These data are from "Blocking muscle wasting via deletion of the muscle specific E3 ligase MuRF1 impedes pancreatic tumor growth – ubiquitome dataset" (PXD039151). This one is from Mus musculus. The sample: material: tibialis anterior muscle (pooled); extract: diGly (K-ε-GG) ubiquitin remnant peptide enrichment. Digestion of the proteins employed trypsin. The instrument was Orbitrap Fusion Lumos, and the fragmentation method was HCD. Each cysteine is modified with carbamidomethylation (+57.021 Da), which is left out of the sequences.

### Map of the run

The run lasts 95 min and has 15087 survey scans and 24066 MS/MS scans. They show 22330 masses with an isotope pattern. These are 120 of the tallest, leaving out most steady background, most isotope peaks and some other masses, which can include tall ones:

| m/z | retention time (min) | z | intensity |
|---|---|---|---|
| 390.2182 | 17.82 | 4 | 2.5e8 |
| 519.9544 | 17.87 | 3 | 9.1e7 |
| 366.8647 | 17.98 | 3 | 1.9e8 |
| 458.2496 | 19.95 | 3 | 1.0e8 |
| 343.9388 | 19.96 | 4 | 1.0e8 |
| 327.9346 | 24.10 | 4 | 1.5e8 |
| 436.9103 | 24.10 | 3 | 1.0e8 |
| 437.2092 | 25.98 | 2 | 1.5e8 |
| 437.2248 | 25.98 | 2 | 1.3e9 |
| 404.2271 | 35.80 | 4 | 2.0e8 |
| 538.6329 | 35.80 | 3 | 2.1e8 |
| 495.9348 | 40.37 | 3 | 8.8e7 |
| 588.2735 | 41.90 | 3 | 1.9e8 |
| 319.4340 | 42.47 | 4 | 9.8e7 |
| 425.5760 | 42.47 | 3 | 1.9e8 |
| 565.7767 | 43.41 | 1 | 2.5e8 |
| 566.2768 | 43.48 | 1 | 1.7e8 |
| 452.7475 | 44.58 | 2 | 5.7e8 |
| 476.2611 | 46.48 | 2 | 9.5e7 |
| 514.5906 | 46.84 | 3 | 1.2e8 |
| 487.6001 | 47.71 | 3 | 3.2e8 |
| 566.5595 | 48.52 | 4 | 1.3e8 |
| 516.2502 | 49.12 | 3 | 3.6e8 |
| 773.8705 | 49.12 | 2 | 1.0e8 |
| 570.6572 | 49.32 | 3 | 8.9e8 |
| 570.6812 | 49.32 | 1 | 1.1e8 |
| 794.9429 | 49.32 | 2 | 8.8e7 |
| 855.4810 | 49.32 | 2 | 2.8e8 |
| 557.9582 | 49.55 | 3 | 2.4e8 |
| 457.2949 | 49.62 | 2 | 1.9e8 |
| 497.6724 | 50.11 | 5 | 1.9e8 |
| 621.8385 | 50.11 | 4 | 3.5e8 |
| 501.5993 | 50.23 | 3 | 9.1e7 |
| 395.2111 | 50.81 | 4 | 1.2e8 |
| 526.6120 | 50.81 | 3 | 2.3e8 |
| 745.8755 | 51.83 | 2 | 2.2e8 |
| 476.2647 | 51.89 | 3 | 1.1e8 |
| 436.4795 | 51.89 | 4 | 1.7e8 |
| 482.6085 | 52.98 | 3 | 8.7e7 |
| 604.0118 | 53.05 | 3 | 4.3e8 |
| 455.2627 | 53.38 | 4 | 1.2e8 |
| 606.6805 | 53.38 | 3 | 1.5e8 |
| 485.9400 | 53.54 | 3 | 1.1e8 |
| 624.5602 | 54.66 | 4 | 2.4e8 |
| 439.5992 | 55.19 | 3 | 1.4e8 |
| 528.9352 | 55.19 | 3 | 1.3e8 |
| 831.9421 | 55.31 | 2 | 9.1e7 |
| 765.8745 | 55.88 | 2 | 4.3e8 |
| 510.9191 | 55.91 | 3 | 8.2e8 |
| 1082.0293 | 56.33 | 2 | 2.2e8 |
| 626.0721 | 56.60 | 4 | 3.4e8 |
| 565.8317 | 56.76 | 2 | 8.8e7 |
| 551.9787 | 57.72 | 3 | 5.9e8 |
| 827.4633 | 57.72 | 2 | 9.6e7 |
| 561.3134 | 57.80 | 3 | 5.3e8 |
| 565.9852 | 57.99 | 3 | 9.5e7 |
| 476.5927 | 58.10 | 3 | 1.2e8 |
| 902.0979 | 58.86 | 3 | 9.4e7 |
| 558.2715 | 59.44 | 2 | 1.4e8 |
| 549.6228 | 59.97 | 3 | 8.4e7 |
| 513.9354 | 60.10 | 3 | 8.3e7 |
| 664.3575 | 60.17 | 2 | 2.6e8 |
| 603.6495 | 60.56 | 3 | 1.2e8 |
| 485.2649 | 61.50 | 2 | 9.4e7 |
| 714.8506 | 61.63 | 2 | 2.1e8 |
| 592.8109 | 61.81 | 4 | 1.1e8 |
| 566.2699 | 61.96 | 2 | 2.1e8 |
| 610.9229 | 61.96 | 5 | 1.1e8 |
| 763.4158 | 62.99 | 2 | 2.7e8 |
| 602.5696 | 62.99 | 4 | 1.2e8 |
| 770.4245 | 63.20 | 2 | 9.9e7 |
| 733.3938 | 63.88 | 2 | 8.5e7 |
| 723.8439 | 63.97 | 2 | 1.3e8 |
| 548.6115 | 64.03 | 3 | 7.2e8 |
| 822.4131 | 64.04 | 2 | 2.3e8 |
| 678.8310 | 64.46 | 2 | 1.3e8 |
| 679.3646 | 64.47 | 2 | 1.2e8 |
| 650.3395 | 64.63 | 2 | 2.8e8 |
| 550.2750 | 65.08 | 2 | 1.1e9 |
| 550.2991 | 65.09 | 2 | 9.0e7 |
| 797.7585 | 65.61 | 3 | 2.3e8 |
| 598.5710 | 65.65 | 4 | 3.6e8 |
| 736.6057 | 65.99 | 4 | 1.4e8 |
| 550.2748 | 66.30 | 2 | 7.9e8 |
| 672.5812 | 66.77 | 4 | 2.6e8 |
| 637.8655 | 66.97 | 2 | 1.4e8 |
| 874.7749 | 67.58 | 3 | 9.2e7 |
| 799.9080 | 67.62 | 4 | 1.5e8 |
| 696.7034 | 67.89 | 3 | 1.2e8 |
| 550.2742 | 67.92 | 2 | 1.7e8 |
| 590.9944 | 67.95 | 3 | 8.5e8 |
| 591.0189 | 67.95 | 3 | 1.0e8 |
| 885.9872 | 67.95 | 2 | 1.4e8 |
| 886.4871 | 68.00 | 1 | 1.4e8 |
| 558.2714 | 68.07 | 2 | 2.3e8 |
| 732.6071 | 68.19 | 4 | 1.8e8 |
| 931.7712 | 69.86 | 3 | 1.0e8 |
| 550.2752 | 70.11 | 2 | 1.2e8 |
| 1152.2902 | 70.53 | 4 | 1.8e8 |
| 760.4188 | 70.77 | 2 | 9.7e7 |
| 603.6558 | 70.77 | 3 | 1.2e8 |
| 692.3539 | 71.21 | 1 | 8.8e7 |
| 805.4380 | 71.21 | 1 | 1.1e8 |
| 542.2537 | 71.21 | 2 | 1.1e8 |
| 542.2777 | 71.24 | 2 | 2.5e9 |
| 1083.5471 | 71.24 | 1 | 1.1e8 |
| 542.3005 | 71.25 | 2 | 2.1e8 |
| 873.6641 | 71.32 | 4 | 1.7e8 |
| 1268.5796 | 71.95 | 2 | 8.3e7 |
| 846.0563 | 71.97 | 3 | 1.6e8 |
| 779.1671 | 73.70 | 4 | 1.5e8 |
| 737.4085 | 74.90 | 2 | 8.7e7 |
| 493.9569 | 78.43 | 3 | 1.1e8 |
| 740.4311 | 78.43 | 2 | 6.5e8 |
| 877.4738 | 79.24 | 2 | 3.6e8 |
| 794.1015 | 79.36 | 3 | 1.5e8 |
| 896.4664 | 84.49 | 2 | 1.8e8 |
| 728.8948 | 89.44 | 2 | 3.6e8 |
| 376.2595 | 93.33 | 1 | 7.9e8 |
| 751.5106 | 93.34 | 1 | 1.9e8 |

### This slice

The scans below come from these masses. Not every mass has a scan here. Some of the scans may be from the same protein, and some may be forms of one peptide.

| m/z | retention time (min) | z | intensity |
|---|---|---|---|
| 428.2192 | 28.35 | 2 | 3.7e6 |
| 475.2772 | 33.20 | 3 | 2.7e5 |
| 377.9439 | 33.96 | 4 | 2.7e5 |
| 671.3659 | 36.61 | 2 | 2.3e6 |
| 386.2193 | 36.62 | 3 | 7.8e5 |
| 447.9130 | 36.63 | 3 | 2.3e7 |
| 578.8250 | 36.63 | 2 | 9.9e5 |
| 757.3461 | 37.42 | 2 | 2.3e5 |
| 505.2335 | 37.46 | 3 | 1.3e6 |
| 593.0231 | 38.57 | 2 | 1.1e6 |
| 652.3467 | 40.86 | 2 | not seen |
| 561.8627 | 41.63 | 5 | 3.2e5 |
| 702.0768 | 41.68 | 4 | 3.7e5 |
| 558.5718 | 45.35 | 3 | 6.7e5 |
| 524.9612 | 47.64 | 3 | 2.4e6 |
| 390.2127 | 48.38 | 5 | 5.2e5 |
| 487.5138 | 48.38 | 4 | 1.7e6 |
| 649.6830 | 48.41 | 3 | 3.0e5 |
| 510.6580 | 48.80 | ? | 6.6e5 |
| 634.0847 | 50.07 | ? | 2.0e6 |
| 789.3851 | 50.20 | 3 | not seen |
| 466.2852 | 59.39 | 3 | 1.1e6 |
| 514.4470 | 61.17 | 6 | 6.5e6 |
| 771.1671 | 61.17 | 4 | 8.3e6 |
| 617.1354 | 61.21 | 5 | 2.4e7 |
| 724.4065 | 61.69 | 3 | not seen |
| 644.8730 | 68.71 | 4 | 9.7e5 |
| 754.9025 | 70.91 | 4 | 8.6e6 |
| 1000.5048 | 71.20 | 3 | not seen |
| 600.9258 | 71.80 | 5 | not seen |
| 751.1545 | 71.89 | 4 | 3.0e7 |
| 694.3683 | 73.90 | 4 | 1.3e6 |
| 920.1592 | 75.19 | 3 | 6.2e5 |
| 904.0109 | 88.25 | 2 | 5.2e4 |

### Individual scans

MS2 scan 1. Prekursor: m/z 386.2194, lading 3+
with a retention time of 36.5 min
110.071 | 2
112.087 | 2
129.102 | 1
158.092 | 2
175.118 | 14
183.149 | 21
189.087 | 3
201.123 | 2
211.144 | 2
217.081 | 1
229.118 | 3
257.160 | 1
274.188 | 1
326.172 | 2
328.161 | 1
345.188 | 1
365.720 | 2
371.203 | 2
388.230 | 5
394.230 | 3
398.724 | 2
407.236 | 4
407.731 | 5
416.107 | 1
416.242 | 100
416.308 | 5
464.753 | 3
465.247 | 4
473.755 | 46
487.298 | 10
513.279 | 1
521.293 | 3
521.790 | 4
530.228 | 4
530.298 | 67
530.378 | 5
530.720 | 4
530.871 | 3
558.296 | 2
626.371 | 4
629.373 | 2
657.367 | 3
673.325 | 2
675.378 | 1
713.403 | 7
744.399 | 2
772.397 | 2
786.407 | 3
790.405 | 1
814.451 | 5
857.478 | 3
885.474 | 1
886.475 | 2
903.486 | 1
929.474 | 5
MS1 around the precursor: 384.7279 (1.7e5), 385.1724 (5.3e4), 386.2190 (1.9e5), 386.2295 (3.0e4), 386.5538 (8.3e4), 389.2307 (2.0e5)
Possible sequences:
  PLDTSRVNVR (very high)
From: Myosin-binding protein C, fast-type (Mybpc2, Q5XKE0)
Peak identities:
  112.087 R-NH3 immonium
  158.092 y1-NH3
  175.118 y1
  183.149 a2
  189.087 internal TS
  201.123 internal LD-CO
  211.144 b2
  217.081 internal DT
  229.118 internal LD
  257.160 y2-NH3
  274.188 y2
  326.172 b3
  345.188 internal TSR
  365.720 y6^2+
  371.203 y3-NH3
  388.230 y3
  407.236 y7-H2O^2+
  407.731 y7-NH3^2+
  416.242 y7^2+
  464.753 y8-H2O^2+
  465.247 y8-NH3^2+
  473.755 y8^2+
  487.298 y4
  521.293 y9-H2O^2+
  521.790 y9-NH3^2+
  530.298 y9^2+
  626.371 y5-NH3
  713.403 y6-NH3
  814.451 y7-NH3
  929.474 y8-NH3

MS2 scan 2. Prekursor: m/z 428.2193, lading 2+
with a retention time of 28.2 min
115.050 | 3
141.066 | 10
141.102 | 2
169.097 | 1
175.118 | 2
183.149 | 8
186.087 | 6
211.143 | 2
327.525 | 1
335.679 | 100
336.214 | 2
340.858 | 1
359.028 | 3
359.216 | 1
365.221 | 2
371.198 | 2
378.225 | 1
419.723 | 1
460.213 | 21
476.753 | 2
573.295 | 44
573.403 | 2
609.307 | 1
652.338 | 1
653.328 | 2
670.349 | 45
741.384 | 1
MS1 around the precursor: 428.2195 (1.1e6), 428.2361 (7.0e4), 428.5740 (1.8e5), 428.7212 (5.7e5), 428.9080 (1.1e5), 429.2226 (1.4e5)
Possible sequences:
  GGAPLD[Dehydrated]TSR (low)
  GGAPLDT[Dehydrated]SR (very low)
  GGAPLDTS[Dehydrated]R (very low)
From: Myosin-binding protein C, fast-type (Mybpc2, Q5XKE0)
Peak identities for the leading candidate:
  115.050 b2
  141.102 internal AP-CO
  169.097 internal AP
  175.118 y1
  183.149 internal PL-CO
  186.087 b3
  211.143 internal PL
  335.679 y6^2+
  371.198 y7^2+
  460.213 y4
  573.295 y5
  652.338 y6-H2O
  653.328 y6-NH3
  670.349 y6
  741.384 y7

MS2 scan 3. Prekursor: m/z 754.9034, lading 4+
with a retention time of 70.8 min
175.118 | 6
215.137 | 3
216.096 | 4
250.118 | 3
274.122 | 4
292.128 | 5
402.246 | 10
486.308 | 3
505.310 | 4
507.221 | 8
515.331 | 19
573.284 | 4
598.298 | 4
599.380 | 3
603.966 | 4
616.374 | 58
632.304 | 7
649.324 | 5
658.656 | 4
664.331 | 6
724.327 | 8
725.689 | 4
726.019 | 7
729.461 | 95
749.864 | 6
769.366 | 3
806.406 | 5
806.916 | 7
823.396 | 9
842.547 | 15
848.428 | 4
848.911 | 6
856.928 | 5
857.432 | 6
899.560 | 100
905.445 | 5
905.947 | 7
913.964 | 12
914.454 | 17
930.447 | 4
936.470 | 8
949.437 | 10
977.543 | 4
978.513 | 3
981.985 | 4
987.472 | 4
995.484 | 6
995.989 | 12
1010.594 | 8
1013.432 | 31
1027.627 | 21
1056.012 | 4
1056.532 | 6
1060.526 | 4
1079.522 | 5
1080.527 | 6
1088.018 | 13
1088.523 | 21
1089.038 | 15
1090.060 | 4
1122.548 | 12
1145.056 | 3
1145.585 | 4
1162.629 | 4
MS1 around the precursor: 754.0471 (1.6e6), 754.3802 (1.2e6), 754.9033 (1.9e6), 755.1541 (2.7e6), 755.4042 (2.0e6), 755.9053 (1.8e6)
Possible sequences:
  NKM[Oxidation]EIHEDPKFLITNYQGILTLNIR (very high)
From: Myosin-binding protein C, fast-type (Mybpc2, Q5XKE0)
Peak identities:
  175.118 y1
  215.137 internal IT
  216.096 internal TN
  292.128 internal YQ
  402.246 y3
  486.308 internal PKFL
  505.310 y9-H2O^2+
  507.221 b8^2+
  515.331 y4
  616.374 y5
  632.304 b5
  725.689 b18^3+
  726.019 b18^3+ 13C
  729.461 y6
  749.864 b12^2+
  769.366 b6
  806.406 b13^2+
  842.547 y7
  848.428 b14-NH3^2+
  856.928 b14^2+
  857.432 b14^2+ 13C
  899.560 y8
  905.445 b15-NH3^2+
  905.947 b15-NH3^2+ 13C
  913.964 b15^2+
  949.437 b8-CH4SO
  995.484 b16^2+
  995.989 b16^2+ 13C
  1010.594 y9-NH3
  1013.432 b8
  1027.627 y9
  1079.522 b18-NH3^2+
  1088.018 b18^2+
  1088.523 b18^2+ 13C

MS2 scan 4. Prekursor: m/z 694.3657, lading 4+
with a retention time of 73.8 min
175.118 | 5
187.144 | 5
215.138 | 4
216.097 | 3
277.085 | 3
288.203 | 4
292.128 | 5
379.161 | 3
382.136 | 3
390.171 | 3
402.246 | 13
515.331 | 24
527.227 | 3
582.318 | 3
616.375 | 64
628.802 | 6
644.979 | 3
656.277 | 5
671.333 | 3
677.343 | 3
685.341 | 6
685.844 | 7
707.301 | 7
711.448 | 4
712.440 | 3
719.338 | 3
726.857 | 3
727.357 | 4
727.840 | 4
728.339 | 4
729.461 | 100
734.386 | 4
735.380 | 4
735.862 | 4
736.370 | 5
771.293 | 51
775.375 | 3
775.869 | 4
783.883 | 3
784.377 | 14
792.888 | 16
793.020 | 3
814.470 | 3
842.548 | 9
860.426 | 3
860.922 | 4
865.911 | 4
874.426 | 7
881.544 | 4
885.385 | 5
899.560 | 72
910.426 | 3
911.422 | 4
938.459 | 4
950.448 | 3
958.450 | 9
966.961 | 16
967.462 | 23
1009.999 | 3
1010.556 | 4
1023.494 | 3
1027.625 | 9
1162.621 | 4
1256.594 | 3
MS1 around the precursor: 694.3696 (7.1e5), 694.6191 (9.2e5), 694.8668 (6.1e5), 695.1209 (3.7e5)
Against scan 3, the neutral mass is about 242.15 Da lighter. Shared peaks include scan 3's y1, y3, y4, y5, y6, y7, y8 and y9. Shifted by that mass, divided by the ion's charge: scan 3's b6 to 527.227 (b4 here), b8 to 771.293 (b6 here), b12^2+ to 628.802 (b10^2+ here), b13^2+ to 685.341 (b11^2+ here), b14^2+ to 735.862 (b12^2+ here).
Possible sequences:
  M[Oxidation]EIHEDPKFLITNYQGILTLNIR (very high)
From: Myosin-binding protein C, fast-type (Mybpc2, Q5XKE0)
Peak identities:
  175.118 y1
  187.144 internal IT-CO
  215.138 internal IT
  216.097 internal TN
  277.085 b2
  288.203 y2
  292.128 internal YQ
  379.161 internal TNY
  382.136 internal HED
  390.171 b3
  402.246 y3
  515.331 y4
  527.227 b4
  616.375 y5
  628.802 b10^2+
  644.979 b16^3+
  656.277 b5
  685.341 b11^2+
  685.844 b11^2+ 13C
  707.301 b6-CH4SO
  711.448 y6-H2O
  712.440 y6-NH3
  726.857 b12-H2O^2+
  727.357 b12-NH3^2+
  729.461 y6
  735.862 b12^2+
  736.370 b12^2+ 13C
  771.293 b6
  783.883 b13-H2O^2+
  784.377 b13-NH3^2+
  792.888 b13^2+
  842.548 y7
  865.911 b14-NH3^2+
  874.426 b14^2+
  881.544 y8-H2O
  899.560 y8
  938.459 b15^2+
  958.450 b16-NH3^2+
  966.961 b16^2+
  967.462 b16^2+ 13C
  1023.494 b17^2+
  1027.625 y9
  1256.594 b10

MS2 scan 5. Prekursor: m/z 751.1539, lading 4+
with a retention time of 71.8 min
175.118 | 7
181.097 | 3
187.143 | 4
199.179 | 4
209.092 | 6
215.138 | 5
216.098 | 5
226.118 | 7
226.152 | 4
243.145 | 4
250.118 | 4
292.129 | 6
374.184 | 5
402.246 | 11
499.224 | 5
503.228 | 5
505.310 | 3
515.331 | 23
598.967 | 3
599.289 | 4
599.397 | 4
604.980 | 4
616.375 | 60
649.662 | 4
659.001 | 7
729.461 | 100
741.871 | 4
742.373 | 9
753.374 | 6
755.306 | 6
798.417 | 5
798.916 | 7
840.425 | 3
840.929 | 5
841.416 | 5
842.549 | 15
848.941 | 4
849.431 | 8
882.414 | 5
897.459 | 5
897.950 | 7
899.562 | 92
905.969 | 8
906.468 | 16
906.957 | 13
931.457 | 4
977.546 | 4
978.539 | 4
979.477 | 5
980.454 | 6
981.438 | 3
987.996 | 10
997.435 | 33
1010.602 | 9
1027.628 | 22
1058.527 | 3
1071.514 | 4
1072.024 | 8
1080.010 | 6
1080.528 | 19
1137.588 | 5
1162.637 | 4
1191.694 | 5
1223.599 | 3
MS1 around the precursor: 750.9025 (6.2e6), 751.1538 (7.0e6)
Possible sequences:
  NKMEIHEDPKFLITNYQGILTLNIR with an M+1 precursor (low)
  NKMEIHEDPKFLITN[Deamidated]YQGILTLNIR (low)
From: Myosin-binding protein C, fast-type (Mybpc2, Q5XKE0)
Peak identities for the leading candidate:
  175.118 y1
  187.143 internal IT-CO
  215.138 internal IT
  216.098 internal TN
  226.118 b2-NH3
  243.145 b2
  292.129 internal YQ
  374.184 b3
  402.246 y3
  499.224 b8^2+
  503.228 b4
  505.310 y9-H2O^2+
  515.331 y4
  599.289 b5-NH3
  616.375 y5
  729.461 y6
  741.871 b12^2+
  742.373 b12^2+ 13C
  753.374 b6
  798.417 b13^2+
  798.916 b13^2+ 13C
  840.425 b14-NH3^2+
  840.929 b14-NH3^2+ 13C
  842.549 y7
  848.941 b14^2+
  882.414 b7
  897.459 b15-NH3^2+
  899.562 y8
  905.969 b15^2+
  906.468 b15^2+ 13C
  997.435 b8
  1010.602 y9-NH3
  1027.628 y9
  1071.514 b18-NH3^2+
  1072.024 b18-NH3^2+ 13C

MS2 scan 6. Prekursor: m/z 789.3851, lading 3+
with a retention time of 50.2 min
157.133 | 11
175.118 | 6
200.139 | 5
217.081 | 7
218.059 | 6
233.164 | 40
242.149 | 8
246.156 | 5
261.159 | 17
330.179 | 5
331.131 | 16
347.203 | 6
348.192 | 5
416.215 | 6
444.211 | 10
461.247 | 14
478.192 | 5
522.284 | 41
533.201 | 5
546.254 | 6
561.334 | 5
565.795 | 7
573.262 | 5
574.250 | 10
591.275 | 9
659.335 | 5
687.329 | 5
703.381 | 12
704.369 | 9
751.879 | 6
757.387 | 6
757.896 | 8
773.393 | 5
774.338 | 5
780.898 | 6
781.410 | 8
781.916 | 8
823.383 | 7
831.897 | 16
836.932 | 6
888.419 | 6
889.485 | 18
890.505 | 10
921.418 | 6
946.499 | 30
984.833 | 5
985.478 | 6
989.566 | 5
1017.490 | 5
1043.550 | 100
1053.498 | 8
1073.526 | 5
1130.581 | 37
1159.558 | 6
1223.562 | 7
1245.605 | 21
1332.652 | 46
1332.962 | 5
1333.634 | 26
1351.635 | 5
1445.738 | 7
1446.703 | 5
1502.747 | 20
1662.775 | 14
Possible sequences:
  IFSENICGLSDSPGVSK[GG]NTAR (very high)
From: Myosin-binding protein C, fast-type (Mybpc2, Q5XKE0)
Peak identities:
  175.118 y1
  217.081 internal SE
  218.059 internal CG
  233.164 a2
  246.156 y2
  261.159 b2
  330.179 b3-H2O
  347.203 y3
  348.192 b3
  444.211 internal SENI
  461.247 y4
  478.192 internal FSEN
  522.284 y9^2+
  565.795 y10^2+
  573.262 b5-H2O
  574.250 b5-NH3
  591.275 b5
  687.329 b6-NH3
  703.381 y5
  704.369 b6
  751.879 y14^2+
  773.393 y6-NH3
  823.383 y15-NH3^2+
  831.897 y15^2+
  889.485 y7
  921.418 b8
  946.499 y8
  1043.550 y9
  1053.498 y19^2+
  1130.581 y10
  1245.605 y11
  1332.652 y12
  1445.738 y13
  1502.747 y14
  1662.775 y15

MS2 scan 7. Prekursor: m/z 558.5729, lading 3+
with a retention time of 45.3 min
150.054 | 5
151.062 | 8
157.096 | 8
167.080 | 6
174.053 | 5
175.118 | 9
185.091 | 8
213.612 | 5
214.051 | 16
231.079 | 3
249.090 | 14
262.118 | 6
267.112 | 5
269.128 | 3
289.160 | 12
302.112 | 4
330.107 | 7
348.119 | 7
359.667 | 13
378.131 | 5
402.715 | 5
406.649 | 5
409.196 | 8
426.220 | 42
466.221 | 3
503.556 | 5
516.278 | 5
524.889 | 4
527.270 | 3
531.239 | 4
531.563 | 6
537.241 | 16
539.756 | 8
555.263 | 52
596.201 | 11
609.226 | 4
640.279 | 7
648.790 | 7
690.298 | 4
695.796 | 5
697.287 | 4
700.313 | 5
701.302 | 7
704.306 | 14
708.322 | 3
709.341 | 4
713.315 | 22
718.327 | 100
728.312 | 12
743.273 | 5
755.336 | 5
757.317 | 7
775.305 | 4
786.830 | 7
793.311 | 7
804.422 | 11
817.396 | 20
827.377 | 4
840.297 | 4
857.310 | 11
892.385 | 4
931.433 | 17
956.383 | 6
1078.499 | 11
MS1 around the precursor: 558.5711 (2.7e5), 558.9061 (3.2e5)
Possible sequences:
  TM[Oxidation]EW[Dioxidation]FNVYEHNR (high)
From: Myosin-binding protein C, fast-type (Mybpc2, Q5XKE0)
Peak identities:
  175.118 y1
  185.091 b2-CH4SO
  213.612 y3^2+
  231.079 b2-H2O
  249.090 b2
  262.118 internal FN
  269.128 y4-H2O^2+
  289.160 y2
  330.107 internal EW[Dioxidation]-H2O
  348.119 internal EW[Dioxidation]
  359.667 y5^2+
  378.131 b3
  409.196 y6^2+
  426.220 y3
  466.221 y7^2+
  524.889 y11^3+
  531.239 y8-NH3^2+
  537.241 precursor-CH4SO^3+
  539.756 y8^2+
  555.263 y4
  596.201 b4
  609.226 internal EW[Dioxidation]FN
  640.279 y9-NH3^2+
  648.790 y9^2+
  700.313 y5-H2O
  701.302 y5-NH3
  704.306 y10-H2O^2+
  713.315 y10^2+
  718.327 y5
  743.273 b5
  786.830 y11^2+
  793.311 b6-CH4SO
  817.396 y6
  840.297 b6-NH3
  857.310 b6
  892.385 b7-CH4SO
  931.433 y7
  956.383 b7
  1078.499 y8

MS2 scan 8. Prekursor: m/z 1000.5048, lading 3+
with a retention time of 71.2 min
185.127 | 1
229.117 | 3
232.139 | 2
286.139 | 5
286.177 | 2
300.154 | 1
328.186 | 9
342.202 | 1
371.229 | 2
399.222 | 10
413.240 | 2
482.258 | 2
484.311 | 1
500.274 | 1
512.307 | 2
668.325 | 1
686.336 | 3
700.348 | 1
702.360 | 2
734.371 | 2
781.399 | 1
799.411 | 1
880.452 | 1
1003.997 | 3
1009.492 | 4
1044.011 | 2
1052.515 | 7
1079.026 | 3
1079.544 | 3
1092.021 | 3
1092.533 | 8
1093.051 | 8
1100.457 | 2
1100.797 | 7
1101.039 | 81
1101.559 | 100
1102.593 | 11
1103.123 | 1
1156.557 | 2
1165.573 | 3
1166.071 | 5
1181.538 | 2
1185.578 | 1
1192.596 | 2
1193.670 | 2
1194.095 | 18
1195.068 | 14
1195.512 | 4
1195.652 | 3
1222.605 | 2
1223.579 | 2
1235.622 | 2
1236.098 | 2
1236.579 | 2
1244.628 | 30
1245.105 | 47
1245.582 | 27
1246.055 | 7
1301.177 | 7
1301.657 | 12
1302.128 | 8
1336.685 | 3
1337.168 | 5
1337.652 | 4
Possible sequences:
  LDVAITGEPPPTATWLRGDEVFTATEGR (very high)
From: Myosin-binding protein C, fast-type (Mybpc2, Q5XKE0)
Peak identities:
  185.127 internal AI
  229.117 b2
  232.139 y2
  286.139 internal DVA
  286.177 internal AIT
  328.186 b3
  371.229 a4
  399.222 b4
  484.311 a5
  512.307 b5
  799.411 b8
  880.452 y8
  1003.997 y18^2+
  1009.492 y9
  1044.011 y19-NH3^2+
  1052.515 y19^2+
  1092.533 y20-NH3^2+
  1101.039 y20^2+
  1101.559 b21-NH3^2+
  1156.557 y21-H2O^2+
  1165.573 y21^2+
  1166.071 y21^2+ 13C
  1181.538 y11
  1185.578 y22-NH3^2+
  1194.095 y22^2+
  1236.098 y23-NH3^2+
  1336.685 y25^2+
  1337.652 y12

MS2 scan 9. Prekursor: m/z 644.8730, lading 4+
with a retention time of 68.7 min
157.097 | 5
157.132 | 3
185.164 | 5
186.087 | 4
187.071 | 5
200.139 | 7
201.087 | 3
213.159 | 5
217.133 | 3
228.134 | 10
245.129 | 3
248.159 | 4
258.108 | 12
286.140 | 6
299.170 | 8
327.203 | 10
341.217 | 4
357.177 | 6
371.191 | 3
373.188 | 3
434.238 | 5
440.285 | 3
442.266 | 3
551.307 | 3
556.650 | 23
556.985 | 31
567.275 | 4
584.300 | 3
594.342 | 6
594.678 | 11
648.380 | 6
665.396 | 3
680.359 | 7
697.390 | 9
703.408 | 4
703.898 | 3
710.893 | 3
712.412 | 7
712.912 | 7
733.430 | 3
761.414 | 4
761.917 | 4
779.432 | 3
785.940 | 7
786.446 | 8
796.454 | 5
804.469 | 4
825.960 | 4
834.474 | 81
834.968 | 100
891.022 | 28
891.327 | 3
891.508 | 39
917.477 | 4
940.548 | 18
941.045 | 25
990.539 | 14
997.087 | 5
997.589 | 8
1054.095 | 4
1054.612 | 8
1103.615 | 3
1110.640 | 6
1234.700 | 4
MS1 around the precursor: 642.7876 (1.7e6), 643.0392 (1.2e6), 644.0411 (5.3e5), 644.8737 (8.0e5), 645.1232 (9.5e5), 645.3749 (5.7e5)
Possible sequences:
  VGEALNLVIPFQGKPRPQVVWTK (very high)
From: Myosin-binding protein C, fast-type (Mybpc2, Q5XKE0)
Peak identities:
  157.097 b2
  185.164 internal LV-CO
  186.087 internal QG
  187.071 internal GE
  200.139 internal LN-CO
  201.087 internal EA
  213.159 internal LV
  217.133 internal PF-CO
  228.134 internal LN
  245.129 internal PF
  248.159 y2
  258.108 internal GEA
  286.140 b3
  299.170 internal ALN
  327.203 internal NLV
  341.217 internal LNL
  357.177 b4
  371.191 internal GEAL
  373.188 internal PFQ
  434.238 y3
  440.285 internal LNLV
  556.650 y14^3+
  556.985 y14^3+ 13C
  567.275 b6-NH3
  584.300 b6
  594.342 y15^3+
  594.678 y15^3+ 13C
  648.380 y11^2+
  680.359 b7-NH3
  697.390 b7
  703.408 y12-H2O^2+
  703.898 y12-NH3^2+
  712.412 y12^2+
  712.912 y12^2+ 13C
  779.432 b8-NH3
  785.940 y13^2+
  786.446 y13^2+ 13C
  796.454 b8
  825.960 y14-NH3^2+
  834.474 y14^2+
  891.022 y15^2+
  940.548 y16^2+
  941.045 y16^2+ 13C
  997.087 y17^2+
  997.589 y17^2+ 13C
  1054.095 y18^2+
  1110.640 y9

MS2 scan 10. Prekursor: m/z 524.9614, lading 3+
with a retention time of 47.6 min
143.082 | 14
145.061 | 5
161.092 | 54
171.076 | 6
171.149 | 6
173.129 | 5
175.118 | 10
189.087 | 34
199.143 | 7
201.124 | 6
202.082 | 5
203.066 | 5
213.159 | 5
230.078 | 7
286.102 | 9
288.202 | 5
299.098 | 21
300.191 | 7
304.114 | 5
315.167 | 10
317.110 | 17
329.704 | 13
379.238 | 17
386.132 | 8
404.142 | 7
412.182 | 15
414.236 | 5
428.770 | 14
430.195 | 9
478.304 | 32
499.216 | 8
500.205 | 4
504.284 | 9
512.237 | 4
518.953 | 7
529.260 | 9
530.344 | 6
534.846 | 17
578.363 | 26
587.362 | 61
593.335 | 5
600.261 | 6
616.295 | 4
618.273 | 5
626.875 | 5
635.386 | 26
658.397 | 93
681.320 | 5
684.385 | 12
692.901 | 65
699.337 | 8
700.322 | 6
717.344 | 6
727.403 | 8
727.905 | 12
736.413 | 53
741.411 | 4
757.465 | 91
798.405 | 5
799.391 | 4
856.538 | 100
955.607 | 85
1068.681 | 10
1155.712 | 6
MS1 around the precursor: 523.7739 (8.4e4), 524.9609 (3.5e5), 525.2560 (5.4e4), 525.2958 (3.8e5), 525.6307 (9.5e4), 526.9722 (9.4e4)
Possible sequences:
  TSDNSIVVVAGNKLR (very high)
From: Myosin-binding protein C, fast-type (Mybpc2, Q5XKE0)
Peak identities:
  161.092 a2
  171.076 b2-H2O
  171.149 internal VV-CO
  173.129 internal SI-CO
  175.118 y1
  189.087 b2
  199.143 internal VV
  201.124 internal SI
  202.082 internal NS
  203.066 internal SD
  213.159 internal IV
  230.078 internal DN
  286.102 b3-H2O
  288.202 y2
  299.098 internal SDN-H2O
  300.191 internal SIV
  304.114 b3
  315.167 internal NSI
  317.110 internal SDN
  329.704 y6^2+
  379.238 y7^2+
  404.142 internal SDNS
  414.236 internal NSIV
  428.770 y8^2+
  430.195 internal DNSI
  478.304 y9^2+
  518.953 precursor-H2O^3+
  530.344 y4
  534.846 y10^2+
  578.363 y11^2+
  587.362 y5
  600.261 b6-H2O
  618.273 b6
  626.875 y12-NH3^2+
  635.386 y12^2+
  658.397 y6
  684.385 y13-NH3^2+
  692.901 y13^2+
  699.337 b7-H2O
  700.322 b7-NH3
  717.344 b7
  727.403 y14-H2O^2+
  727.905 y14-NH3^2+
  736.413 y14^2+
  757.465 y7
  798.405 b8-H2O
  799.391 b8-NH3
  856.538 y8
  955.607 y9
  1068.681 y10
  1155.712 y11

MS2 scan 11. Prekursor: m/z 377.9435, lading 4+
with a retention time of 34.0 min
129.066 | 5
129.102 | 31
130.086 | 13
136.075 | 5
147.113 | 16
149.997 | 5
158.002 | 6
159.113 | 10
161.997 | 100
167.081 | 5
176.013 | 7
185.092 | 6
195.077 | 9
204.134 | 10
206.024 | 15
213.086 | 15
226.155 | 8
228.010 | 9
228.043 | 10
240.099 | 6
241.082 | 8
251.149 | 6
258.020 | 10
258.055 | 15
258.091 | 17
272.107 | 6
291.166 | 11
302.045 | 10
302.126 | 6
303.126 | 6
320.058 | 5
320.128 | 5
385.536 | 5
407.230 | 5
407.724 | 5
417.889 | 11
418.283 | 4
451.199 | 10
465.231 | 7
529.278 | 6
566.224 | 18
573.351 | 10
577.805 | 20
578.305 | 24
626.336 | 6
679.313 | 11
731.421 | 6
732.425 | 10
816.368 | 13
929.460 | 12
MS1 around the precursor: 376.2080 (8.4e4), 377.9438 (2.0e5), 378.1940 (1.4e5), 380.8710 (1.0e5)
Possible sequences:
  QEPPKIHLDCSGK (very high)
From: Myosin-binding protein C, fast-type (Mybpc2, Q5XKE0)
Peak identities:
  129.102 y1-H2O
  130.086 y1-NH3
  147.113 y1
  204.134 y2
  240.099 b2-H2O
  241.082 b2-NH3
  291.166 y3
  385.536 y10^3+
  417.889 y11^3+
  451.199 y4
  465.231 y8^2+
  529.278 y9^2+
  566.224 y5
  573.351 internal PPKIH
  577.805 y10^2+
  578.305 y10^2+ 13C
  626.336 y11^2+
  679.313 y6
  816.368 y7
  929.460 y8

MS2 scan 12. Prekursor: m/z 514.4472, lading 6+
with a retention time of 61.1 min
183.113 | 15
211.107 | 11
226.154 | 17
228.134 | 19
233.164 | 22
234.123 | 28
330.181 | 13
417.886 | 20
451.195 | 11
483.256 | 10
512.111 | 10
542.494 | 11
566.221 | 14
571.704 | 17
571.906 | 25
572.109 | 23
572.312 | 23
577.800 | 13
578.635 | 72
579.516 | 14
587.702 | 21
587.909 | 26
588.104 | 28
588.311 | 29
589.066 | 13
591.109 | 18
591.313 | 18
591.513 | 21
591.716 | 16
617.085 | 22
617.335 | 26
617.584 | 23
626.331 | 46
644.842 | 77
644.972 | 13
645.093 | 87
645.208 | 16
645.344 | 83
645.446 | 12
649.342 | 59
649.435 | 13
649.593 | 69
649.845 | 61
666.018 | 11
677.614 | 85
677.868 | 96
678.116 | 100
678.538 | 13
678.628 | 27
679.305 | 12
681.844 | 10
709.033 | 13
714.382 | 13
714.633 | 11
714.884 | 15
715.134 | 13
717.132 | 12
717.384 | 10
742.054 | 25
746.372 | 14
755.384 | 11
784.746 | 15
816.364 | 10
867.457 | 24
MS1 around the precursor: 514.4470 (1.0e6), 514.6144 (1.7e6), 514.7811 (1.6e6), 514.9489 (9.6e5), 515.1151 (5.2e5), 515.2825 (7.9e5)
Relative to scan 11, this peptide measures about 1572.89 Da heavier. The peaks in common include scan 11's y4, y5, y6, y7, y10^2+, y11^2+ and y11^3+.
Possible sequences:
  LNFLEIKVEYVPKQEPPKIHLDCSGK (very high)
From: Myosin-binding protein C, fast-type (Mybpc2, Q5XKE0)
Peak identities:
  211.107 b2-NH3
  228.134 b2
  417.886 y11^3+
  451.195 y4
  483.256 internal PKQE
  566.221 y5
  577.800 y10^2+
  578.635 y15^3+
  617.335 b5
  626.331 y11^2+
  666.018 y17^3+
  679.305 y6
  681.844 y12-H2O^2+
  709.033 y18^3+
  714.884 b12-NH3^2+
  742.054 y19^3+
  746.372 y13-NH3^2+
  784.746 y20^3+
  816.364 y7
  867.457 y15^2+

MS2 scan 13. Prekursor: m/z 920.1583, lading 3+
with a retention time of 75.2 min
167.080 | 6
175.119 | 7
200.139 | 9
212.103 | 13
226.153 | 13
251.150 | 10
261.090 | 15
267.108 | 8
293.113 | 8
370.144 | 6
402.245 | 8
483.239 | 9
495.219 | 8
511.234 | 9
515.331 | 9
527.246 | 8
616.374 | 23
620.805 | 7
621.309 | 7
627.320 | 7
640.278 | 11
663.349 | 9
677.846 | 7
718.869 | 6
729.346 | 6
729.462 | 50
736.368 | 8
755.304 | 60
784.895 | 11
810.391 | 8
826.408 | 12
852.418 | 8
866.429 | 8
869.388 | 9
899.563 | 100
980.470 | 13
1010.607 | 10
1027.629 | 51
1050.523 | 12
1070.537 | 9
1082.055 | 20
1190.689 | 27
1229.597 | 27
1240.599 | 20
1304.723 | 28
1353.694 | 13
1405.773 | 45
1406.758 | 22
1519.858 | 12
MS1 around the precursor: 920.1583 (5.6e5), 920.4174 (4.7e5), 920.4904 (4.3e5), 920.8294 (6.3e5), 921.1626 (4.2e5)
Compared with scan 4, this peptide measures about 15.98 Da lighter. The peaks in common include that scan's y1, y3, y4, y5, y6, y8 and y9. Shifted by that mass, divided by the ion's charge: that scan's b4 to 511.234, b6 to 755.304, b10 to 1240.599, b10^2+ to 620.805, b13^2+ to 784.895.
Possible sequences:
  MEIHEDPKFLITNYQGILTLNIR (very high)
From: Myosin-binding protein C, fast-type (Mybpc2, Q5XKE0)
Peak identities:
  175.119 y1
  226.153 internal PK
  251.150 internal IH
  261.090 b2
  267.108 internal HE
  402.245 y3
  483.239 a4
  495.219 internal IHED
  511.234 b4
  515.331 y4
  616.374 y5
  620.805 b10^2+
  621.309 b10^2+ 13C
  640.278 b5
  718.869 b12-H2O^2+
  729.462 y6
  755.304 b6
  784.895 b13^2+
  866.429 b14^2+
  899.563 y8
  1010.607 y9-NH3
  1027.629 y9
  1190.689 y10
  1240.599 b10
  1304.723 y11
  1353.694 b11
  1405.773 y12

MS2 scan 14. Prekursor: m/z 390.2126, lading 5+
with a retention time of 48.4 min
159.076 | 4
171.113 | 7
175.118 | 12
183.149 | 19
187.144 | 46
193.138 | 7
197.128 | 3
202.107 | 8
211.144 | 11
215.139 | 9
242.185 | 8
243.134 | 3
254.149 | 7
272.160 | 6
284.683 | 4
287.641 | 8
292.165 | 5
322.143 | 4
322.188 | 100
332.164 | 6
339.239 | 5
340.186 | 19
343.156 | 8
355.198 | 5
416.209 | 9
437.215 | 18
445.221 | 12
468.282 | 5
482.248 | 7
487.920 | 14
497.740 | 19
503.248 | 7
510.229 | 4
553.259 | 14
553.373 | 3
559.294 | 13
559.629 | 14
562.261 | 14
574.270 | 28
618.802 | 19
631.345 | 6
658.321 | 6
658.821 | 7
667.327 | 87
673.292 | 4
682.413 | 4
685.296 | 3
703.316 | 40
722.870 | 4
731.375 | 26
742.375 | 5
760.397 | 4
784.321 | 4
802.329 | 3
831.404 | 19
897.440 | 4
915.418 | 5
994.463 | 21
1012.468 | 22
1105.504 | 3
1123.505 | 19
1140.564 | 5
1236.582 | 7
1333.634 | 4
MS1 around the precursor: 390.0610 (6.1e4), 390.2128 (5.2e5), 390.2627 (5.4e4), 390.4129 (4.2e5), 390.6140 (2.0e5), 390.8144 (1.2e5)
Possible sequences:
  TGITLKPLEYKEHDFR (very high)
From: Myosin-binding protein C, fast-type (Mybpc2, Q5XKE0)
Peak identities:
  159.076 b2
  171.113 internal GI
  175.118 y1
  183.149 internal PL-CO
  187.144 internal IT-CO
  197.128 internal IT-H2O
  211.144 internal PL
  215.139 internal IT
  242.185 internal LK
  243.134 internal LE
  254.149 b3-H2O
  272.160 b3
  287.641 y4^2+
  292.165 internal YK
  322.188 y2
  332.164 y7^3+
  339.239 internal LKP
  340.186 internal PLE
  343.156 y5-H2O^2+
  355.198 b4-H2O
  416.209 y6^2+
  437.215 y3
  445.221 y10^3+
  468.282 b5-H2O
  487.920 y11^3+
  497.740 y7^2+
  503.248 internal PLEY
  510.229 internal KEHD
  553.259 y8-H2O^2+
  559.294 y13^3+
  559.629 y13^3+ 13C
  562.261 y8^2+
  574.270 y4
  618.802 y9^2+
  631.345 internal PLEYK
  658.321 y10-H2O^2+
  658.821 y10-NH3^2+
  667.327 y10^2+
  685.296 y5-H2O
  703.316 y5
  722.870 y11-NH3^2+
  731.375 y11^2+
  831.404 y6
  994.463 y7
  1105.504 y8-H2O
  1123.505 y8
  1236.582 y9
  1333.634 y10

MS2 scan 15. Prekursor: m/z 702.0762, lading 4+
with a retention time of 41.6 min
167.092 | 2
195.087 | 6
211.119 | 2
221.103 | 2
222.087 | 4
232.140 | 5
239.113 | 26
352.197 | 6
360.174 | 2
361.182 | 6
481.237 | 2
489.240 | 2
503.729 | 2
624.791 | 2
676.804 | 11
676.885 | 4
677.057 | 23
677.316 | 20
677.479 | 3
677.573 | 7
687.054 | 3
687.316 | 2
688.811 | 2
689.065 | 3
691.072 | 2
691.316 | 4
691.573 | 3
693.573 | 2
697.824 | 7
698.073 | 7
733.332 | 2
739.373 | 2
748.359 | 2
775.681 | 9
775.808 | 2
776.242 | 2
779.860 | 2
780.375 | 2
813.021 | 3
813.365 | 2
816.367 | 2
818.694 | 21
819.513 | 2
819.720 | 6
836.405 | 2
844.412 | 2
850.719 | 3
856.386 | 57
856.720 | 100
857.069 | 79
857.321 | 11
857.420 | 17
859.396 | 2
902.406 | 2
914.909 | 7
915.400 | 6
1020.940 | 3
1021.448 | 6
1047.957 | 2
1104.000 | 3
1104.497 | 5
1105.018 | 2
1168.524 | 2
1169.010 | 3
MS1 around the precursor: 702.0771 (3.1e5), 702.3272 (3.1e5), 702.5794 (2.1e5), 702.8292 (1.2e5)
Possible sequences:
  THIEQRPDCSSFVIESAERSDEGR (high)
From: Myosin-binding protein C, fast-type (Mybpc2, Q5XKE0)
Peak identities:
  211.119 a2
  221.103 b2-H2O
  232.140 y2
  239.113 b2
  352.197 b3
  360.174 y6^2+
  361.182 y3
  481.237 b4
  489.240 b8^2+
  503.729 y9^2+
  624.791 y11^2+
  697.824 precursor-NH3^4+
  698.073 precursor-NH3^4+ 13C
  748.359 b19^3+
  775.681 y20^3+
  818.694 y21^3+
  856.386 y22^3+
  856.720 y22^3+ 13C
  902.406 y8-NH3
  914.909 y16^2+
  1020.940 y18^2+
  1021.448 y18^2+ 13C

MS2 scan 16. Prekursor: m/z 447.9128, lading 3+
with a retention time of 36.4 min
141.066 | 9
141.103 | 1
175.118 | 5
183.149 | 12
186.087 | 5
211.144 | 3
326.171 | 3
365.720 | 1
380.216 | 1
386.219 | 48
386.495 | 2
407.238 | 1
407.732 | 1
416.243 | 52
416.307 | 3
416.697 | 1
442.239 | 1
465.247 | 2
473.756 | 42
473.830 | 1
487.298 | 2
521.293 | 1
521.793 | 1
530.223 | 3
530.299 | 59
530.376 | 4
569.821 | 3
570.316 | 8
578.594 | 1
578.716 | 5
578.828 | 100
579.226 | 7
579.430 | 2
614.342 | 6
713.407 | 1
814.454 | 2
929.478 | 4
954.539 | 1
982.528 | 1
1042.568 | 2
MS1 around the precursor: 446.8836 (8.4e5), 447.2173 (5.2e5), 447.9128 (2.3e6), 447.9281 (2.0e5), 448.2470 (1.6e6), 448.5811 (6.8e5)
Compared with scan 1, this peptide measures about 185.08 Da heavier. The two peak together, so the shorter may have broken off the longer in the ion source. Recurring here: that scan's y1, y4, y6^2+, y7^2+, y8^2+ and y9^2+.
Possible sequences:
  GGAPLDTSRVNVR (very high)
From: Myosin-binding protein C, fast-type (Mybpc2, Q5XKE0)
Peak identities:
  175.118 y1
  183.149 internal PL-CO
  186.087 b3
  211.144 internal PL
  326.171 internal PLD
  365.720 y6^2+
  386.219 y10^3+
  407.238 y7-H2O^2+
  407.732 y7-NH3^2+
  416.243 y7^2+
  442.239 precursor-NH3^3+
  465.247 y8-NH3^2+
  473.756 y8^2+
  487.298 y4
  521.293 y9-H2O^2+
  521.793 y9-H2O^2+ 13C
  530.299 y9^2+
  569.821 y10-H2O^2+
  570.316 y10-NH3^2+
  578.828 y10^2+
  614.342 y11^2+
  713.407 y6-NH3
  814.454 y7-NH3
  929.478 y8-NH3
  1042.568 y9-NH3

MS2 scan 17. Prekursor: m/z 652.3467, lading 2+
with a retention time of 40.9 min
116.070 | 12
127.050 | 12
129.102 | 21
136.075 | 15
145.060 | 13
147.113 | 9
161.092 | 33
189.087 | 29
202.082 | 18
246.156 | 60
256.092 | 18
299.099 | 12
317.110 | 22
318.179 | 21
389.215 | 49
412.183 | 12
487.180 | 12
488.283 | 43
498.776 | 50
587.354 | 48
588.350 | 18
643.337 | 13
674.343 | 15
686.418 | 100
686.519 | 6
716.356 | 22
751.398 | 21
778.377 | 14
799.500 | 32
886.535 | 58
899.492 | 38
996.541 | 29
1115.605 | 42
Compared with scan 10, this peptide measures about 269.18 Da lighter. Recurring here: scan 10's b2. Shifted by that mass: that scan's y5 to 318.179 (y3 here), y6 to 389.215 (y4 here), y7 to 488.283 (y5 here), y8 to 587.354 (y6 here), y9 to 686.418 (y7 here).
Possible sequences:
  TSDNSIVVVAGNK (very high)
From: Myosin-binding protein C, fast-type (Mybpc2, Q5XKE0)
Peak identities:
  129.102 y1-H2O
  147.113 y1
  161.092 a2
  189.087 b2
  202.082 internal NS
  299.099 internal SDN-H2O
  317.110 internal SDN
  318.179 y3
  389.215 y4
  487.180 b5-H2O
  488.283 y5
  587.354 y6
  643.337 precursor-H2O^2+
  686.418 y7
  799.500 y8
  886.535 y9
  1115.605 y11

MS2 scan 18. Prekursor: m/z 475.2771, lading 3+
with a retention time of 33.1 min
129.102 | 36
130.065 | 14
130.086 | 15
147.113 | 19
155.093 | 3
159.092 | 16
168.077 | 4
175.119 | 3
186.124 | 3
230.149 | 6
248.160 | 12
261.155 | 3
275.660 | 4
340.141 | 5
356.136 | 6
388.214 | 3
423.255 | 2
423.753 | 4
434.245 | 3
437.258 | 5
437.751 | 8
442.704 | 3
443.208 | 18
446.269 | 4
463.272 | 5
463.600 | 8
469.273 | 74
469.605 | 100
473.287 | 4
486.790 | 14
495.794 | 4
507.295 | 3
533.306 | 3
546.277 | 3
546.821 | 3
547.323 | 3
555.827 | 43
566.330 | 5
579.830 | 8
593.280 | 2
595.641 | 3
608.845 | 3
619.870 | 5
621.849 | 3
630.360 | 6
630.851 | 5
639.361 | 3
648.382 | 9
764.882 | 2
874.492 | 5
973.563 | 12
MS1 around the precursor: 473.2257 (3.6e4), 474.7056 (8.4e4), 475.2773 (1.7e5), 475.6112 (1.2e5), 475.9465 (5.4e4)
Relative to scan 9, the neutral mass is about 1152.65 Da lighter. Recurring here: that scan's y2, y3 and y11^2+.
Possible sequences:
  QGKPRPQVVWTK (very high)
From: Myosin-binding protein C, fast-type (Mybpc2, Q5XKE0)
Peak identities:
  129.102 y1-H2O
  130.086 y1-NH3
  147.113 y1
  159.092 W immonium
  168.077 b2-H2O
  186.124 internal GK
  230.149 y2-H2O
  248.160 y2
  275.660 b5-NH3^2+
  388.214 b7-NH3^2+
  434.245 y3
  437.258 b8-H2O^2+
  437.751 b8-NH3^2+
  469.273 precursor-H2O^3+
  469.605 precursor-NH3^3+
  486.790 b9-H2O^2+
  495.794 b9^2+
  507.295 y8^2+
  533.306 y4
  546.821 y9-H2O^2+
  547.323 y9-H2O^2+ 13C
  555.827 y9^2+
  579.830 b10-H2O^2+
  619.870 y10^2+
  630.360 b11-H2O^2+
  630.851 b11-NH3^2+
  639.361 b11^2+
  648.382 y11^2+
  874.492 b8-NH3
  973.563 b9-NH3

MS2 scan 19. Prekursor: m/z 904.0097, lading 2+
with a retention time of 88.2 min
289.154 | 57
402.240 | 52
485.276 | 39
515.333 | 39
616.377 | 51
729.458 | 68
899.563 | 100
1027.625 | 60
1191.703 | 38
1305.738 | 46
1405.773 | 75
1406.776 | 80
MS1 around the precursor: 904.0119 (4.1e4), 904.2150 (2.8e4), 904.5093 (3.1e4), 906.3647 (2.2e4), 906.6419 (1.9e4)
Relative to scan 13, the neutral mass is about 951.45 Da lighter. Recurring here: scan 13's y4, y5, y6, y8 and y9. Shifted by that mass: that scan's b10 to 289.154 (b2 here), b11 to 402.240 (b3 here).
Possible sequences:
  [Formyl]-FLITNYQGILTLNIR (high)
From: Myosin-binding protein C, fast-type (Mybpc2, Q5XKE0)
Peak identities:
  289.154 b2
  402.240 b3
  485.276 b4-H2O
  515.333 y4
  616.377 y5
  729.458 y6
  899.563 y8
  1027.625 y9
  1405.773 b12
  1406.776 b12 13C

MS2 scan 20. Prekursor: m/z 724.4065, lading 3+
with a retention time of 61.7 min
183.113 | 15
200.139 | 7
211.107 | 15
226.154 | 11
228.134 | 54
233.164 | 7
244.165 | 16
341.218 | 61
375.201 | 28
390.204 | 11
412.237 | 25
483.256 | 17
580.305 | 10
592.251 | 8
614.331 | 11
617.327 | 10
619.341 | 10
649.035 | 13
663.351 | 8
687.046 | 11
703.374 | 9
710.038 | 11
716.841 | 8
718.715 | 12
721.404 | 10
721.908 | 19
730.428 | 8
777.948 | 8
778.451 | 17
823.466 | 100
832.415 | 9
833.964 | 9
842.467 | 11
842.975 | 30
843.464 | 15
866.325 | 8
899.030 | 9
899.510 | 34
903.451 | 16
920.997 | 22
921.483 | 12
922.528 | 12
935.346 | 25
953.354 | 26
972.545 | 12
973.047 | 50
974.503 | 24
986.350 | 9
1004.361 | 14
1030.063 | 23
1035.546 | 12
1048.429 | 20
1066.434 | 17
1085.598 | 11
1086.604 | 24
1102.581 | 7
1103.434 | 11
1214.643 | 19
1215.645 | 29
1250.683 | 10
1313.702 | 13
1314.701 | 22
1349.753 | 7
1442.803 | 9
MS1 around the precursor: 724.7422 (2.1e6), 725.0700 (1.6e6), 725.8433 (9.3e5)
Against scan 12, the neutral mass is about 910.44 Da lighter. The peaks in common include scan 12's b2 and b5. Shifted by that mass, divided by the ion's charge: scan 12's y15^2+ to 412.237 (y7^2+ here).
Possible sequences:
  LNFLEIKVEYVPKQEPPK (very high)
From: Myosin-binding protein C, fast-type (Mybpc2, Q5XKE0)
Peak identities:
  200.139 a2
  211.107 b2-NH3
  226.154 y2-H2O
  228.134 b2
  244.165 y2
  341.218 y3
  375.201 b3
  390.204 internal FLE
  412.237 y7^2+
  483.256 internal PKQE
  580.305 y5-H2O
  617.327 b5
  721.404 y12^2+
  777.948 y13^2+
  778.451 b13-H2O^2+
  823.466 y7
  833.964 y14-NH3^2+
  842.467 y14^2+
  842.975 b14-NH3^2+
  922.528 y8
  972.545 y16^2+
  1085.598 y9
  1214.643 y10
  1313.702 y11

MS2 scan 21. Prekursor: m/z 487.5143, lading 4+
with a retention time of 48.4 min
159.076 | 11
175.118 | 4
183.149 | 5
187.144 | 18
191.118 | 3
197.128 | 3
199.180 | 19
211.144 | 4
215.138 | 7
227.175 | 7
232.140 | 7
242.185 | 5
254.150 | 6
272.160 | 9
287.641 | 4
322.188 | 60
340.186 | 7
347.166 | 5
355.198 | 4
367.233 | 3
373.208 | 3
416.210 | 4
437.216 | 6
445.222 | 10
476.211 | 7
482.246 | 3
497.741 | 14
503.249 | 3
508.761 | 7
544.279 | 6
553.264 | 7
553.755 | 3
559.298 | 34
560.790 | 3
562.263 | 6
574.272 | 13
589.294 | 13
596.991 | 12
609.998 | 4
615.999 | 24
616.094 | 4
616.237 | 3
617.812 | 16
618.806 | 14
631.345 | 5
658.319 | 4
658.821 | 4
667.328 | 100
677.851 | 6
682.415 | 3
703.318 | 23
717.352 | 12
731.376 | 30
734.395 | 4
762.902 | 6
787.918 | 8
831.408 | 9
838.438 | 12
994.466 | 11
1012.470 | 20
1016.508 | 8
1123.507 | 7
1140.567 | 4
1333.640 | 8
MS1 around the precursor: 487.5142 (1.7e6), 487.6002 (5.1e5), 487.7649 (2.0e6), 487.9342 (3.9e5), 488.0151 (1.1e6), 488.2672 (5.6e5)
The same neutral mass as scan 14, in a different charge state and at about the same time. Shared peaks include that scan's y8, y8^2+, y9^2+, y10, y10^2+, y10^3+, y11^2+ and y13^3+.
Possible sequences:
  TGITLKPLEYKEHDFR (very high)
From: Myosin-binding protein C, fast-type (Mybpc2, Q5XKE0)
Peak identities:
  159.076 b2
  175.118 y1
  183.149 internal PL-CO
  187.144 internal IT-CO
  197.128 internal IT-H2O
  211.144 internal PL
  215.138 internal IT
  242.185 internal LK
  254.150 b3-H2O
  272.160 b3
  287.641 y4^2+
  322.188 y2
  340.186 internal PLE
  355.198 b4-H2O
  373.208 b4
  416.210 y6^2+
  437.216 y3
  445.222 y10^3+
  497.741 y7^2+
  503.249 internal PLEY
  553.755 y8-NH3^2+
  559.298 y13^3+
  562.263 y8^2+
  574.272 y4
  596.991 y14^3+
  615.999 y15^3+
  618.806 y9^2+
  631.345 internal PLEYK
  658.319 y10-H2O^2+
  658.821 y10-NH3^2+
  667.328 y10^2+
  703.318 y5
  731.376 y11^2+
  787.918 y12^2+
  831.408 y6
  838.438 y13^2+
  994.466 y7
  1123.507 y8
  1333.640 y10

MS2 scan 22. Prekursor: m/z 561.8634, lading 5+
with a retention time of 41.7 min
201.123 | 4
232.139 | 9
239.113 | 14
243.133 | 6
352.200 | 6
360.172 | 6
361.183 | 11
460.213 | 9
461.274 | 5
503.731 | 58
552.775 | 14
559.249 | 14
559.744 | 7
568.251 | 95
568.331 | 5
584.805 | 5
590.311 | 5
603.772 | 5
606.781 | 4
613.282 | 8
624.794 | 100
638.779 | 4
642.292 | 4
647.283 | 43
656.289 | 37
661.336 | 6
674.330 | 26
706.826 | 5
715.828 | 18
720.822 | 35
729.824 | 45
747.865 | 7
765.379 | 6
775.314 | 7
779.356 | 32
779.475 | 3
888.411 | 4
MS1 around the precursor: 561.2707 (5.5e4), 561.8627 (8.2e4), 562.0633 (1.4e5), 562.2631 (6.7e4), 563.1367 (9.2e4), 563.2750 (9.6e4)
The same neutral mass as scan 15, at another charge and at about the same time. Recurring here: scan 15's b2, b3, y2, y3, y6^2+, y9^2+ and y11^2+.
Possible sequences:
  THIEQRPDCSSFVIESAERSDEGR (high)
From: Myosin-binding protein C, fast-type (Mybpc2, Q5XKE0)
Peak identities:
  232.139 y2
  239.113 b2
  243.133 internal IE
  352.200 b3
  360.172 y6^2+
  361.183 y3
  460.213 y8^2+
  503.731 y9^2+
  559.249 y10-H2O^2+
  559.744 y10-NH3^2+
  568.251 y10^2+
  603.772 b10-H2O^2+
  624.794 y11^2+
  647.283 b11-H2O^2+
  656.289 b11^2+
  674.330 y12^2+
  720.822 b12-H2O^2+
  729.824 b12^2+
  747.865 y13^2+
  779.356 b13^2+

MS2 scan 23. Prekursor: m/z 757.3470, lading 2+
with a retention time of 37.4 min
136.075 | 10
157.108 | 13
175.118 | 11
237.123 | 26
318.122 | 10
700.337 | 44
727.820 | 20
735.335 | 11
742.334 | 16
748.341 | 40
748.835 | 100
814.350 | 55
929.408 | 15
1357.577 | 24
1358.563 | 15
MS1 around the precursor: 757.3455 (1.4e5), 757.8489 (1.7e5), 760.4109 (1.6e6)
Possible sequences:
  RPSPFDAGTYSCR (high)
From: Myosin-binding protein C, fast-type (Mybpc2, Q5XKE0)
Peak identities:
  136.075 Y immonium
  157.108 y1-H2O
  175.118 y1
  318.122 y2-NH3
  700.337 b6
  748.341 precursor-H2O^2+
  748.835 precursor-NH3^2+
  814.350 y7
  1357.577 y12

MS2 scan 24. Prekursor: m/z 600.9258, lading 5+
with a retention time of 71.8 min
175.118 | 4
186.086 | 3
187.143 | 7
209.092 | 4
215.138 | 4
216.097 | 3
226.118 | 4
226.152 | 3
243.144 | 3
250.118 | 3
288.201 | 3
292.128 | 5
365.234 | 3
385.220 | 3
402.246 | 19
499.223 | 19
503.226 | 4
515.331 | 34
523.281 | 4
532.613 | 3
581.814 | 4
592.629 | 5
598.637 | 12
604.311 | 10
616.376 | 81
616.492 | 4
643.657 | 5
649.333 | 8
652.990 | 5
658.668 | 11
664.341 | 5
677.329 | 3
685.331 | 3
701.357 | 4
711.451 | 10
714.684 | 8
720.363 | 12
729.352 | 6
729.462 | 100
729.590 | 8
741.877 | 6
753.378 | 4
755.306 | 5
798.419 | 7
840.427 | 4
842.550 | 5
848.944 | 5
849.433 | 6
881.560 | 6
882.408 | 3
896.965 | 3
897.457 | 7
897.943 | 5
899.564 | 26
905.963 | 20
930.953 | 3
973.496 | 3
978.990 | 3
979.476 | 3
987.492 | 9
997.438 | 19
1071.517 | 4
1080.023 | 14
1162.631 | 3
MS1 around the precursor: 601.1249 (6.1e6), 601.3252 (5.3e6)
Against scan 3, this peptide measures about 15.99 Da lighter. Recurring here: that scan's y1, y3, y4, y5, y6, y7 and y8. Moved by the same mass, divided by the ion's charge: scan 3's b6 to 753.378, b8 to 997.438, b8^2+ to 499.223, b12^2+ to 741.877, b13^2+ to 798.419.
Possible sequences:
  NKMEIHEDPKFLITNYQGILTLNIR (very high)
From: Myosin-binding protein C, fast-type (Mybpc2, Q5XKE0)
Peak identities:
  175.118 y1
  186.086 internal QG
  187.143 internal IT-CO
  215.138 internal IT
  216.097 internal TN
  226.118 b2-NH3
  243.144 b2
  288.201 y2
  292.128 internal YQ
  365.234 y6^2+
  385.220 y3-NH3
  402.246 y3
  499.223 b8^2+
  503.226 b4
  515.331 y4
  532.613 b13^3+
  604.311 b15^3+
  616.376 y5
  658.668 b16^3+
  685.331 b11^2+
  701.357 b17^3+
  711.451 y6-H2O
  720.363 b18^3+
  729.462 y6
  741.877 b12^2+
  753.378 b6
  798.419 b13^2+
  840.427 b14-NH3^2+
  842.550 y7
  848.944 b14^2+
  881.560 y8-H2O
  882.408 b7
  896.965 b15-H2O^2+
  897.457 b15-NH3^2+
  899.564 y8
  905.963 b15^2+
  978.990 b16-NH3^2+
  987.492 b16^2+
  997.438 b8
  1071.517 b18-NH3^2+
  1080.023 b18^2+

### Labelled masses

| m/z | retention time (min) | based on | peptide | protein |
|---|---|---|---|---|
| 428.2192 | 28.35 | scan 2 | GGAPLD[Dehydrated]TSR (site uncertain) | Mybpc2 |
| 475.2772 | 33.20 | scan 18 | QGKPRPQVVWTK | Mybpc2 |
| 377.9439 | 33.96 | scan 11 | QEPPKIHLDCSGK | Mybpc2 |
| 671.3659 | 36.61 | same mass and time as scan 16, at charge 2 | GGAPLDTSRVNVR | Mybpc2 |
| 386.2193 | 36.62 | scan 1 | PLDTSRVNVR | Mybpc2 |
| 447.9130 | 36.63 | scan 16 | GGAPLDTSRVNVR | Mybpc2 |
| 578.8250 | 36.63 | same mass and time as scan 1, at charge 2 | PLDTSRVNVR | Mybpc2 |
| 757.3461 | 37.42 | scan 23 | RPSPFDAGTYSCR | Mybpc2 |
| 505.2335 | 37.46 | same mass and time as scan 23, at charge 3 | RPSPFDAGTYSCR | Mybpc2 |
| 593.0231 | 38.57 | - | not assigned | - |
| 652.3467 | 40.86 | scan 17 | TSDNSIVVVAGNK | Mybpc2 |
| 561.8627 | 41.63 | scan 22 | THIEQRPDCSSFVIESAERSDEGR | Mybpc2 |
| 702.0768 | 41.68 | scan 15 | THIEQRPDCSSFVIESAERSDEGR | Mybpc2 |
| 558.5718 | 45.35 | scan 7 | TM[Oxidation]EW[Dioxidation]FNVYEHNR | Mybpc2 |
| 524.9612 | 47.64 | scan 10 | TSDNSIVVVAGNKLR | Mybpc2 |
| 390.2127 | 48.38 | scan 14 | TGITLKPLEYKEHDFR | Mybpc2 |
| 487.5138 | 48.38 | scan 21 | TGITLKPLEYKEHDFR | Mybpc2 |
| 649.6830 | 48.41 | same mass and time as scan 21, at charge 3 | TGITLKPLEYKEHDFR | Mybpc2 |
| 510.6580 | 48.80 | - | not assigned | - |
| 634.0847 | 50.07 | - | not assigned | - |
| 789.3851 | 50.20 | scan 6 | IFSENICGLSDSPGVSK[GG]NTAR | Mybpc2 |
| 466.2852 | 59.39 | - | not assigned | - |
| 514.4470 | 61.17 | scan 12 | LNFLEIKVEYVPKQEPPKIHLDCSGK | Mybpc2 |
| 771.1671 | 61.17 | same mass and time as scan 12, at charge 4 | LNFLEIKVEYVPKQEPPKIHLDCSGK | Mybpc2 |
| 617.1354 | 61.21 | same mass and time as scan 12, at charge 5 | LNFLEIKVEYVPKQEPPKIHLDCSGK | Mybpc2 |
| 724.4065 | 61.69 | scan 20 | LNFLEIKVEYVPKQEPPK | Mybpc2 |
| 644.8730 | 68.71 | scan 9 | VGEALNLVIPFQGKPRPQVVWTK | Mybpc2 |
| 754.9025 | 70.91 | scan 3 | NKM[Oxidation]EIHEDPKFLITNYQGILTLNIR | Mybpc2 |
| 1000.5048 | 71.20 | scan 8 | LDVAITGEPPPTATWLRGDEVFTATEGR | Mybpc2 |
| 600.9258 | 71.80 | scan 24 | NKMEIHEDPKFLITNYQGILTLNIR | Mybpc2 |
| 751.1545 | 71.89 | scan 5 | NKMEIHEDPKFLITNYQGILTLNIR with an M+1 precursor (uncertain) | Mybpc2 |
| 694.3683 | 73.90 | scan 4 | M[Oxidation]EIHEDPKFLITNYQGILTLNIR | Mybpc2 |
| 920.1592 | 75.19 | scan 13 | MEIHEDPKFLITNYQGILTLNIR | Mybpc2 |
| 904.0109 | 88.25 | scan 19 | [Formyl]-FLITNYQGILTLNIR | Mybpc2 |

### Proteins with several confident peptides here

- Scans 1, 2, 3, 4, 5, 6, 7, 8, 9, 10, 11, 12, 13, 14, 15, 16, 17, 18, 19, 20, 21, 22, 23 and 24: 19 peptides of Myosin-binding protein C, fast-type (Mybpc2, Q5XKE0). These scans cover residues 518-610, 849-884, 971-982, 1001-1021, 1025-1040 and 1079-1116 of its 1136 residues.